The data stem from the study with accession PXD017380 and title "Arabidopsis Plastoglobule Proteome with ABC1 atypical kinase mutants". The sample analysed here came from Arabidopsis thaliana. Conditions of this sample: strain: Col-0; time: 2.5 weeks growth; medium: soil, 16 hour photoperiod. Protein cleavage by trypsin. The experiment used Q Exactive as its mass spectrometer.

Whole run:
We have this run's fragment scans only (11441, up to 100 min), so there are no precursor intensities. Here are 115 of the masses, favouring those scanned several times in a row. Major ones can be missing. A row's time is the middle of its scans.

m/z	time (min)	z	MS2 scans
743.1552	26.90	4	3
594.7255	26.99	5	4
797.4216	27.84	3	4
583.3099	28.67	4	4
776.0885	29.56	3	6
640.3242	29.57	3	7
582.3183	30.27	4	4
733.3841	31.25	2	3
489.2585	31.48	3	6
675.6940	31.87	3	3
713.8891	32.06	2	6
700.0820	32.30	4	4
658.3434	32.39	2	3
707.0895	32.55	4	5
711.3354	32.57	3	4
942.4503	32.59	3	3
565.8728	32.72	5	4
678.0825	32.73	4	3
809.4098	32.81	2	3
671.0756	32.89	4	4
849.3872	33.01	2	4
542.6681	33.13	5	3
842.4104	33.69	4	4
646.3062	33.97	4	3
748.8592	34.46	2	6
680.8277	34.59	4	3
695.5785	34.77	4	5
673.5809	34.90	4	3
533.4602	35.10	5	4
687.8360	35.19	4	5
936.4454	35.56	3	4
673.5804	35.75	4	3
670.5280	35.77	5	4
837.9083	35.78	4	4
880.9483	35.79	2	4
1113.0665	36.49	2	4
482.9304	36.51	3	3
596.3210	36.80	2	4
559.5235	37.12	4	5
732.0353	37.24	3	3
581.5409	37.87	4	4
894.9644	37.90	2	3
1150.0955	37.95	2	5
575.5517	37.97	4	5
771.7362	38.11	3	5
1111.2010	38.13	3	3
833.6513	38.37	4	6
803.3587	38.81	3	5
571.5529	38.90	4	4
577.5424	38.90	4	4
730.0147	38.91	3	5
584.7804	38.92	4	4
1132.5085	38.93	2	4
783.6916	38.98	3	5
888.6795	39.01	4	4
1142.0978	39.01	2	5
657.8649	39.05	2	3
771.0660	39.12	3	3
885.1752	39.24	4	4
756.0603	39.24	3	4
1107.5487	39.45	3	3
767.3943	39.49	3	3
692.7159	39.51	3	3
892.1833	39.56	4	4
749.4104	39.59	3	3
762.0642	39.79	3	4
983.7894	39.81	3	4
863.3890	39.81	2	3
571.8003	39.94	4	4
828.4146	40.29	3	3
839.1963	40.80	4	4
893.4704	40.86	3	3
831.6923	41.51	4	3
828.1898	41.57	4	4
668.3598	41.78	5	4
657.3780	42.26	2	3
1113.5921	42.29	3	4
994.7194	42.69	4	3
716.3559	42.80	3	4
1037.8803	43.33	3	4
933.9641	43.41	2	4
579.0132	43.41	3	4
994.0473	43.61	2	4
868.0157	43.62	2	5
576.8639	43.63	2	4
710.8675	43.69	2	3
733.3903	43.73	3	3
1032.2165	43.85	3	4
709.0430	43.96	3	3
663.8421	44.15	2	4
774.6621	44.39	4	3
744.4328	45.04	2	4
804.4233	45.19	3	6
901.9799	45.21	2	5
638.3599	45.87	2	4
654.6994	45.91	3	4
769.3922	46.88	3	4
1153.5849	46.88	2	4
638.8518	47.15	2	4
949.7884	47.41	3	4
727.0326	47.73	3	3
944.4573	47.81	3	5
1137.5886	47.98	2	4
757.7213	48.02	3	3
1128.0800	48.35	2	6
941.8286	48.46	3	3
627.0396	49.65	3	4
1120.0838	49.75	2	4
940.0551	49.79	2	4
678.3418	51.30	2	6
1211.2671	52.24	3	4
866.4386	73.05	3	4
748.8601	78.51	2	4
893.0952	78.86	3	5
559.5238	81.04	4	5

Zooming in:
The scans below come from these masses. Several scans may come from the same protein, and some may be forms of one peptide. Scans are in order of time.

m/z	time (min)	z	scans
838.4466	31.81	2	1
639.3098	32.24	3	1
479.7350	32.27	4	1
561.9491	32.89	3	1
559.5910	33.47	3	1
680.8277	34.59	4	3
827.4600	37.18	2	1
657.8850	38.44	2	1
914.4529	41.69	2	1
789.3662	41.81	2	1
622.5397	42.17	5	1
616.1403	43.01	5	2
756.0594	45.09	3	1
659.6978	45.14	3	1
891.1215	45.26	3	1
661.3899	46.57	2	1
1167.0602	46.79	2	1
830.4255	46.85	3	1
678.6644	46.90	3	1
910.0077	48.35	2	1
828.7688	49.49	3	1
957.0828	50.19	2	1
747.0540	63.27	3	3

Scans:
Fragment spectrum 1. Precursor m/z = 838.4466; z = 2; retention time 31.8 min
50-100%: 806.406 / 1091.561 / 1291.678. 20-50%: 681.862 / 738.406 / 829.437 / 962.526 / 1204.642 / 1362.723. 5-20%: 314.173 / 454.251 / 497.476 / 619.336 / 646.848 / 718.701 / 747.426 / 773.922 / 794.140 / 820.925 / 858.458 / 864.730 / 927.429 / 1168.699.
Assignments:
314.173: b3
619.336: y5
681.862: y12^2
738.406: y13^2
747.426: y6
773.922: y14^2
829.437: parent-H2O^2
858.458: y7-NH3
962.526: y8
1091.561: y9
1204.642: y10
1291.678: y11
1362.723: y12
Top hit: EALASLESQKEETIK (confidence 0.99)
From: AT4g32260/F10M6_100 (PDE334, Q42139)

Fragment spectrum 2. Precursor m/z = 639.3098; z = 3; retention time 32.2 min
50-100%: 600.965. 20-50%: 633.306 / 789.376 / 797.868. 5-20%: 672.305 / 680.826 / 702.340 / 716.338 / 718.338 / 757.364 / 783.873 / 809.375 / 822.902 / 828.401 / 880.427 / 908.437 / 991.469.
Assignments:
600.965: y15^3
633.306: parent-H2O^3
672.305: b5
680.826: b12^2
716.338: b13^2
757.364: y6
797.868: b14^2
822.902: y14^2
828.401: y7
908.437: b8-NH3
991.469: y8
Top hit: DREDRPGVYANSAYFR (confidence 0.99)
From: Cytosolic sulfotransferase 18 (SOT18, Q9C9C9)

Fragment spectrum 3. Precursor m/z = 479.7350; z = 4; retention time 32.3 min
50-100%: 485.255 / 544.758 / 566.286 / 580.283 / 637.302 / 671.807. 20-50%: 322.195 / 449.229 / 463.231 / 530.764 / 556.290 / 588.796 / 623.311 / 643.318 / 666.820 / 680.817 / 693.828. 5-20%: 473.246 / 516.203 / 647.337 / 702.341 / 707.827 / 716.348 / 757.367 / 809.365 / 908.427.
Same neutral mass as scan 2, in a different charge state and at about the same time. Shared peaks include that scan's b12^2, b13^2 and y6.
Assignments:
463.231: b8^2
485.255: y3
516.203: b4
544.758: b9^2
556.290: y4
580.283: b10^2
637.302: b11^2
643.318: y5
671.807: b12-H2O^2
680.817: b12^2
707.827: b13-NH3^2
716.348: b13^2
757.367: y6
809.365: b7-NH3
908.427: b8-NH3
Top hit: DREDRPGVYANSAYFR (confidence 0.90)
From: Cytosolic sulfotransferase 18 (SOT18, Q9C9C9)

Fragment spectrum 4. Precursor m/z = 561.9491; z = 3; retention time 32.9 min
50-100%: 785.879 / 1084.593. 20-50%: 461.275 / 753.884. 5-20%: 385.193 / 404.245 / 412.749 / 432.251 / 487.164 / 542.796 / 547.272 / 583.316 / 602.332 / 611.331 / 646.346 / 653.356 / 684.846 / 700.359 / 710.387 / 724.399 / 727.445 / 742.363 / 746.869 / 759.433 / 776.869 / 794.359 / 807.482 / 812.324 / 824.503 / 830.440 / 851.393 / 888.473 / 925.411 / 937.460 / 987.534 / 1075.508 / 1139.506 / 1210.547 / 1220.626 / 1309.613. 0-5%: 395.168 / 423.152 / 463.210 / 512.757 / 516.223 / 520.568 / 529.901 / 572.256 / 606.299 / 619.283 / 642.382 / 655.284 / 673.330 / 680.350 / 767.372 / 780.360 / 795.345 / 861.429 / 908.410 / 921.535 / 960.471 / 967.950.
Assignments:
432.251: y4
463.210: b8^2
487.164: SDM(+15.99)H internal
542.796: y10^2
547.272: y5
602.332: y11-H2O^2
611.331: y11^2
646.346: y6
653.356: PVEIVD internal
684.846: y12^2
742.363: y13^2
753.884: y14-CH4SO^2
759.433: y7
776.869: y14-H2O^2
785.879: y14^2
888.473: y8
925.411: b8
987.534: y9
1084.593: y10
Top hit: ISDM(+15.99)HPVEIVDAVDK (confidence 0.99)
From: DNA-directed RNA polymerase II subunit RPB1 (NRPB1, P18616)

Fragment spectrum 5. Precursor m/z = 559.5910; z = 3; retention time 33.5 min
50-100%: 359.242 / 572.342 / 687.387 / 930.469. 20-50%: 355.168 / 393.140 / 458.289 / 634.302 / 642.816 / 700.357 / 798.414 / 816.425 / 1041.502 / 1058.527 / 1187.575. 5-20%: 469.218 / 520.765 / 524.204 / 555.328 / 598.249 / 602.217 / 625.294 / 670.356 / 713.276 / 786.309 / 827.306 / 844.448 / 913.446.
Assignments:
359.242: y3
393.140: b3
520.765: y9-H2O^2
555.328: y5-NH3
598.249: PEQNE internal
602.217: b5-NH3
634.302: y11-NH3^2
642.816: y11^2
670.356: y6-NH3
687.387: y6
713.276: PEQNED internal
798.414: y7-H2O
816.425: y7
913.446: y8-NH3
930.469: y8
1041.502: y9-NH3
1058.527: y9
1187.575: y10
Top hit: DYNPEQNEDNVLAR (confidence 0.99)
From: Photosystem I P700 chlorophyll a apoprotein A2 (psaB, P56767)

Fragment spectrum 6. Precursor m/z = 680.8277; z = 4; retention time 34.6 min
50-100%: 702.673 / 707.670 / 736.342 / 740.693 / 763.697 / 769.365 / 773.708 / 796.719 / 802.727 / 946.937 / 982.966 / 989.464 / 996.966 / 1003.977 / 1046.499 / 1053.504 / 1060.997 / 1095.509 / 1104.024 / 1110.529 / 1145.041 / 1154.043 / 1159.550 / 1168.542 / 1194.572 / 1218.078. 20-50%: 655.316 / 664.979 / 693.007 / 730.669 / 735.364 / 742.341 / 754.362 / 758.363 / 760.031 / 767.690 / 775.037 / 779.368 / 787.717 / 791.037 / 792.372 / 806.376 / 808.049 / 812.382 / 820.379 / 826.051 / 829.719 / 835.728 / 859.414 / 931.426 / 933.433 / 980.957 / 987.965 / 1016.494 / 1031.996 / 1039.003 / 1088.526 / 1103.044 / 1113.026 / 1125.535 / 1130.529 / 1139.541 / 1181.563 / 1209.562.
Assignments: none
Top hit: not identified

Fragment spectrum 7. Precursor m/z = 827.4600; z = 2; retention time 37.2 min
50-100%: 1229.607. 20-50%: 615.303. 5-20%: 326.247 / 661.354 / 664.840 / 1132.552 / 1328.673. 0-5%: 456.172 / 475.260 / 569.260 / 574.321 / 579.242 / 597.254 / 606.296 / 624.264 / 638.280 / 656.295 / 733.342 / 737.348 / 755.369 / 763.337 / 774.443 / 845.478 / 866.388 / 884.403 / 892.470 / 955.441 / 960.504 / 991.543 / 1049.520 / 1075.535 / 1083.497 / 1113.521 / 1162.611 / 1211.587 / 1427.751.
Assignments:
326.247: b3
456.172: PGDDA internal
475.260: y4
569.260: PGDDAL internal
574.321: y5
606.296: y12-H2O^2
615.303: y12^2
661.354: y6
664.840: y13^2
774.443: y7
845.478: y8
960.504: y9
1075.535: y10
1132.552: y11
1211.587: y12-H2O
1229.607: y12
1328.673: y13
1427.751: y14
Top hit: LLVVPGDDALSVEAQK (confidence 0.99)
From: DNA-directed RNA polymerase II subunit RPB1 (NRPB1, P18616)

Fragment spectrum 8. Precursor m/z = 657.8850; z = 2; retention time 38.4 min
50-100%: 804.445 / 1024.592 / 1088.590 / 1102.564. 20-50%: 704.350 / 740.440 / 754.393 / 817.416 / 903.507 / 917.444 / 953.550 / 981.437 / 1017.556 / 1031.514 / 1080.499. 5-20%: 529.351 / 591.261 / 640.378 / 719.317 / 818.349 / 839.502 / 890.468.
Assignments:
529.351: y4
640.378: y5-NH3
740.440: y6-CH4SO
804.445: y6
903.507: y7
1017.556: y8
1024.592: y9-CH4SO
1088.590: y9
Top hit: LLANVM(+15.99)QLLQR (confidence 0.99)
From: Outer envelope protein 64, chloroplastic (OEP64, Q9LVH5)

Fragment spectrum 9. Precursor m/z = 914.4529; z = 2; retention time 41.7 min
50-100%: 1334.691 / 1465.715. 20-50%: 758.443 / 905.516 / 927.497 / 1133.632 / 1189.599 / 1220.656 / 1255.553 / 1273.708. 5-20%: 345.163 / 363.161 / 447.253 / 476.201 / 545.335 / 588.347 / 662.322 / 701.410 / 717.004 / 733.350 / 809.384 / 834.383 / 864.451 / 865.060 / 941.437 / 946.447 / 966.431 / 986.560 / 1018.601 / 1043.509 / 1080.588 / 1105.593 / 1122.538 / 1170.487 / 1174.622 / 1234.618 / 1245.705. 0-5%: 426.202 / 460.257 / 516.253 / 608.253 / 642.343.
Assignments:
363.161: b3
476.201: b4-H2O
545.335: y5
608.253: b5
701.410: y7
758.443: y8
905.516: y9
1018.601: y10
1133.632: y11
1220.656: y12
1334.691: y13
1465.715: y14
Top hit: FSQMNSDLFGGVDAIVK (confidence 0.99)
From: Coatomer subunit alpha-2 (At2g21390, Q9SJT9)

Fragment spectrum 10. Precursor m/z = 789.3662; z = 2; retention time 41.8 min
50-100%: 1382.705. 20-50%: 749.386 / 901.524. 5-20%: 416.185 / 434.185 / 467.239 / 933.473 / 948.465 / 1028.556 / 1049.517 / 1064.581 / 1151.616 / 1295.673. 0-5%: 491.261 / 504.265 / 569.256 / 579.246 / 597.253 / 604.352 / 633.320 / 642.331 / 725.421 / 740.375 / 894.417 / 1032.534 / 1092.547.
Assignments: none
Top hit: no peptide assigned

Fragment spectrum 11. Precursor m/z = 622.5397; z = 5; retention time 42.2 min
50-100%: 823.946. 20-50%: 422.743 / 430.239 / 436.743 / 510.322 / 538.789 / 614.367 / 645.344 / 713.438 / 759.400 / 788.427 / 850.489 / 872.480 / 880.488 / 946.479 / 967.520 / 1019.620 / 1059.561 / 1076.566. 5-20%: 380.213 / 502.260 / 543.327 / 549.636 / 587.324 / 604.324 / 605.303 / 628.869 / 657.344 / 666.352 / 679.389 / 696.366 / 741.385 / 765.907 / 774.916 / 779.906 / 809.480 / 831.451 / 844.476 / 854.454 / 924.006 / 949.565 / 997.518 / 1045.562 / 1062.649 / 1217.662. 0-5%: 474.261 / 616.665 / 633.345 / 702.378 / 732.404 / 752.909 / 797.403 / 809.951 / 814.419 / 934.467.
Assignments:
430.239: y4
436.743: b8^2
474.261: a4
502.260: b4
538.789: b10^2
543.327: y5
549.636: y15^3
587.324: y16^3
614.367: y6
628.869: y12^2
645.344: y18^3
666.352: b13-H2O^2
679.389: y13^2
702.378: b6
713.438: y7
741.385: b7-H2O
759.400: b7
779.906: y14-NH3^2
788.427: y14^2
823.946: y15^2
850.489: y8
854.454: b8-H2O
872.480: b8
880.488: y16^2
924.006: y17^2
946.479: b18-H2O^2
949.565: y9
967.520: y18^2
1045.562: y20^2
1059.561: b10-NH3
1062.649: y10
1076.566: b10
Top hit: LNHHLSGLFGVSSLAW(+31.99)TGHLVHVAIPASR (confidence 0.90)
From: Photosystem I P700 chlorophyll a apoprotein A2 (psaB, P56767)

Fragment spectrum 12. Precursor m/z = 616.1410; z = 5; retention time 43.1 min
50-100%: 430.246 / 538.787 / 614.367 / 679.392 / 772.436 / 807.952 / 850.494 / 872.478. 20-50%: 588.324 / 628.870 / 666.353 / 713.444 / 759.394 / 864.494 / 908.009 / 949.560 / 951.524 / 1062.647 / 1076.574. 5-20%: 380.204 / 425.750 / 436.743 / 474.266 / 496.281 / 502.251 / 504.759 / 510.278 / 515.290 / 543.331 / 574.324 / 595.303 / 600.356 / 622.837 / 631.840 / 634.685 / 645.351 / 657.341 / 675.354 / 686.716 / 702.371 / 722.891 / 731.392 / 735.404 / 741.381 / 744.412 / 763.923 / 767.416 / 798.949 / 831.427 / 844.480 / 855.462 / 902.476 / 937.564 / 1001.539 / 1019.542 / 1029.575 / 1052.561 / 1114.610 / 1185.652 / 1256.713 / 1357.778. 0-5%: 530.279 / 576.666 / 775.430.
Compared with scan 11, this peptide measures about 31.99 Da lighter. Recurring here: that scan's y5, y6, y7, y8, y9, y10, y12^2 and y13^2. Moved by the same mass, divided by the ion's charge: that scan's y14^2 to 772.436, y15^2 to 807.952, y16^2 to 864.494, y16^3 to 576.666, y17^2 to 908.009.
Assignments:
380.204: b7^2
425.750: y8^2
430.246: y4
436.743: b8^2
502.251: b4
510.278: b9^2
515.290: y14^3
530.279: b10-NH3^2
538.787: b10^2
543.331: y5
576.666: y16^3
588.324: b11^2
600.356: y11^2
614.367: y6
622.837: b12-H2O^2
628.870: y12^2
631.840: b12^2
634.685: y18^3
666.353: b13-H2O^2
675.354: b13^2
679.392: y13^2
686.716: y20^3
702.371: b6
713.444: y7
722.891: b14-H2O^2
741.381: b7-H2O
759.394: b7
763.923: y14-NH3^2
767.416: b15^2
772.436: y14^2
798.949: y15-H2O^2
807.952: y15^2
844.480: a8
850.494: y8
855.462: b8-NH3
864.494: y16^2
872.478: b8
902.476: b17-NH3^2
908.009: y17^2
949.560: y9
951.524: y18^2
1001.539: b9-H2O
1019.542: b9
1029.575: y20^2
1062.647: y10
1076.574: b10
1256.713: y12
1357.778: y13
Top hit: LNHHLSGLFGVSSLAWTGHLVHVAIPASR (confidence 0.99)
From: Photosystem I P700 chlorophyll a apoprotein A2 (psaB, P56767)

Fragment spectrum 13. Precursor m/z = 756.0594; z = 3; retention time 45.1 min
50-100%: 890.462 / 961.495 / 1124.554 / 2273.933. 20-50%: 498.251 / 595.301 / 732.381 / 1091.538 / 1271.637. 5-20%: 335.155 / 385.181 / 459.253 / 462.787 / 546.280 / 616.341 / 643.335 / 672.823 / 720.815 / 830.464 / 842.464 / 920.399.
Assignments:
335.155: y2
732.381: y6
890.462: y8
961.495: y9
1124.554: y10
1271.637: y11
Top hit: SSLPIPTDAIFYAGTGNLLC(+57.02)R (confidence 0.90)
From: Coatomer subunit alpha-2 (At2g21390, Q9SJT9)

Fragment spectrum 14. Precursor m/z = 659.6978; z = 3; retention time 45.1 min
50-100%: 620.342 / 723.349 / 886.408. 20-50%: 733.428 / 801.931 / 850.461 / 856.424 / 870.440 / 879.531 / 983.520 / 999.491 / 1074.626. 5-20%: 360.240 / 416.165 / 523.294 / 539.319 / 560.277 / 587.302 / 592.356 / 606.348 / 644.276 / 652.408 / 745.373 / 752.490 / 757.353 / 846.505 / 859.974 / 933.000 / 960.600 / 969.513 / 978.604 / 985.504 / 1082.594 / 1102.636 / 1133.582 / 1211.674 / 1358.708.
Assignments:
539.319: b5
560.277: y4
652.408: b6
723.349: y5
879.531: b8
886.408: y6
960.600: b9-H2O
978.604: b9
999.491: y7
Top hit: LPVQTIVQVLYYEQQR (confidence 0.90)
From: BTB/POZ domain-containing protein SR1IP1 (SR1IP1, Q66GP0)

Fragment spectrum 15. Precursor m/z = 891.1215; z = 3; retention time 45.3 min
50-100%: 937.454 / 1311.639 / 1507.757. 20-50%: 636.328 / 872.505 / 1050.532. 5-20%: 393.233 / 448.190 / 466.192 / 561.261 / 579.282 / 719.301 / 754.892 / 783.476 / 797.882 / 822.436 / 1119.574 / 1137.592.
Assignments:
448.190: b5-H2O
466.192: b5
561.261: b6-H2O
579.282: b6
636.328: y5
822.436: y7
937.454: y8
1050.532: y9
1119.574: y10-H2O
1311.639: y12
1507.757: y14
Top hit: SSYGAISNTGIIPVSSSLDSVGWFAR (confidence 0.90)
From: Outer envelope protein 64, chloroplastic (OEP64, Q9LVH5)

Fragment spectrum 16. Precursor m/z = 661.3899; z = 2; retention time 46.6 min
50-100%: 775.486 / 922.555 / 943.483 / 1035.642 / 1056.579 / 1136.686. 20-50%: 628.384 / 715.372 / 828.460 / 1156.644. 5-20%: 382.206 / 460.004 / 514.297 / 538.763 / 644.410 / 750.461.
Assignments:
382.206: b4-H2O
775.486: y6
922.555: y7
1035.642: y8
1136.686: y9
Top hit: NATLFFNILLR (confidence 0.90)
From: DNA-directed RNA polymerase II subunit RPB1 (NRPB1, P18616)

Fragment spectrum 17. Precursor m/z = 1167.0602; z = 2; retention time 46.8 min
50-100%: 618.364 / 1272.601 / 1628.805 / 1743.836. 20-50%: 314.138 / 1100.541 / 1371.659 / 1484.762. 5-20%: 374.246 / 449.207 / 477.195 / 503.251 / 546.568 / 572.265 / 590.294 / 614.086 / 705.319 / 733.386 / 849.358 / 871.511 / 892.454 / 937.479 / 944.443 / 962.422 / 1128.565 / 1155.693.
Assignments: none
Top hit: none found

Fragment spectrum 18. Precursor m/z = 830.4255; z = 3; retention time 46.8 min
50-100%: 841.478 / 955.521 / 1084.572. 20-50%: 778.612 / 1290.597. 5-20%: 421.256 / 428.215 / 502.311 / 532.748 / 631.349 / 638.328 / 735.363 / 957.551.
Assignments:
631.349: y5
841.478: y7
955.521: y8
1084.572: y9
Top hit: STQSILAANGFDSLENPLEDLVR (confidence 0.60)
From: AT3G11560 protein (At3g11560, Q8H0W4), if the peptide is right

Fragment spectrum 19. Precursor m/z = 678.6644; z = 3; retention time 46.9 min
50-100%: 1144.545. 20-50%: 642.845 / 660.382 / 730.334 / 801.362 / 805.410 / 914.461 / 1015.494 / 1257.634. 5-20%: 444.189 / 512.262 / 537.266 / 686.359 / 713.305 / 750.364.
Assignments:
444.189: WQE internal
512.262: y4
713.305: y5-NH3
730.334: y5
750.364: y12^2
801.362: y6
805.410: y13-H2O^2
914.461: y7
1015.494: y8
1144.545: y9
1257.634: y10
Top hit: GYWQELIETLAW(+31.99)AHER (confidence 0.90)
From: Photosystem I P700 chlorophyll a apoprotein A2 (psaB, P56767)

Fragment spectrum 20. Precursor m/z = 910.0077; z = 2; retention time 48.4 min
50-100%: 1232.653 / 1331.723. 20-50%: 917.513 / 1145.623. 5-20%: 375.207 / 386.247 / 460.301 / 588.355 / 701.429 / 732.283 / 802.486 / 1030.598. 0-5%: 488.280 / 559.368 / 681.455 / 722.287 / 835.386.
Assignments:
375.207: b4
488.280: b5
588.355: y6
701.429: y7
802.486: y8
917.513: y9
1030.598: y10
1145.623: y11
1232.653: y12
1331.723: y13
Top hit: GLFGIVSDIDTLSGGIVR (confidence 0.99)
From: Outer envelope protein 80, chloroplastic (OEP80, Q9C5J8)

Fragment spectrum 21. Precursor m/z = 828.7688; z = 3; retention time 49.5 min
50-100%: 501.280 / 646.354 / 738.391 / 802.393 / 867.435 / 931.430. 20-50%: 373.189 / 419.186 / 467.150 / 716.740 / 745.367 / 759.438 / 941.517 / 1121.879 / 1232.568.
Assignments:
373.189: y6^2
501.280: y4
738.391: y7-CH4SO
745.367: y6
802.393: y7
867.435: y8-CH4SO
931.430: y8
941.517: b9
1232.568: y11
Top hit: VLNMVDGVLLVVDSVEGPM(+15.99)PQTR (confidence 0.90)
From: Putative elongation factor TypA-like SVR3, chloroplastic (SVR3, F4K410)

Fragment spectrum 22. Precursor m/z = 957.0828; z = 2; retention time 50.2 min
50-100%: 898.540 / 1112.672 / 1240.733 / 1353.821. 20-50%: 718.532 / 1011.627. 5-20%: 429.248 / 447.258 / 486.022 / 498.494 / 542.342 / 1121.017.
Assignments:
429.248: b4-H2O
447.258: b4
542.342: b5-H2O
898.540: y8
1011.627: y9
1112.672: b10
1240.733: y11
1353.821: y12
Top hit: VFLSILQTIPLVVVESR (confidence 0.90)
From: Coatomer subunit alpha-2 (At2g21390, Q9SJT9)

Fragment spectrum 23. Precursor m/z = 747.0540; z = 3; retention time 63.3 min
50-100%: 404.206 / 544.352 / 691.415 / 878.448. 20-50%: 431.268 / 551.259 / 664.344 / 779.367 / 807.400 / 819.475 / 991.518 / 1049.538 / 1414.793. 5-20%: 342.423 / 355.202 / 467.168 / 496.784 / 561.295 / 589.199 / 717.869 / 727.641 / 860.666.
Assignments: none
Top hit: unidentified

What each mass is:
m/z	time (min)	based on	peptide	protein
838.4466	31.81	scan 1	EALASLESQKEETIK	PDE334
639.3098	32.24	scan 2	DREDRPGVYANSAYFR	SOT18
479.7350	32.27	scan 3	DREDRPGVYANSAYFR	SOT18
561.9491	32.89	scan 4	ISDM(+15.99)HPVEIVDAVDK	NRPB1
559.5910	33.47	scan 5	DYNPEQNEDNVLAR	psaB
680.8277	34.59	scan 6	not assigned	-
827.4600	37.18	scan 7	LLVVPGDDALSVEAQK	NRPB1
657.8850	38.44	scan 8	LLANVM(+15.99)QLLQR	OEP64
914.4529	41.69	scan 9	FSQMNSDLFGGVDAIVK	At2g21390
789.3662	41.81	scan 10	not assigned	-
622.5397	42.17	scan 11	LNHHLSGLFGVSSLAW(+31.99)TGHLVHVAIPASR	psaB
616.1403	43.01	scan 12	LNHHLSGLFGVSSLAWTGHLVHVAIPASR	psaB
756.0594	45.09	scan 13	SSLPIPTDAIFYAGTGNLLC(+57.02)R	At2g21390
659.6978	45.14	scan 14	LPVQTIVQVLYYEQQR	SR1IP1
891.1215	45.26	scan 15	SSYGAISNTGIIPVSSSLDSVGWFAR	OEP64
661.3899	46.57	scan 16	NATLFFNILLR	NRPB1
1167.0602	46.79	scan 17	not assigned	-
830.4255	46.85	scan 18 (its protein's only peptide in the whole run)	STQSILAANGFDSLENPLEDLVR (uncertain)	AT3G11560 protein (Q8H0W4), if the peptide is right (rests on one peptide)
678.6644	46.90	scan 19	GYWQELIETLAW(+31.99)AHER	psaB
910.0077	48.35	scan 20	GLFGIVSDIDTLSGGIVR	OEP80
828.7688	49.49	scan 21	VLNMVDGVLLVVDSVEGPM(+15.99)PQTR	SVR3
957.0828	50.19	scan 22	VFLSILQTIPLVVVESR	At2g21390
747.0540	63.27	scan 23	not assigned	-

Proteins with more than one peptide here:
- Scans 4, 7 and 16: 3 peptides of DNA-directed RNA polymerase II subunit RPB1 (NRPB1, P18616). These scans cover residues 998-1012 and 1017-1043 of its 1839 residues.
- Scans 5, 11, 12 and 19: 3 peptides of Photosystem I P700 chlorophyll a apoprotein A2 (psaB, P56767). These scans cover residues 175-203, 397-410 and 669-684 of its 734 residues.
- Scans 8 and 15: 2 peptides of Outer envelope protein 64, chloroplastic (OEP64, Q9LVH5). These scans cover residues 182-207 and 302-312 of its 589 residues.
- Scans 9, 13 and 22: 3 peptides of Coatomer subunit alpha-2 (At2g21390, Q9SJT9). These scans cover residues 181-197, 449-469 and 1025-1041 of its 1218 residues.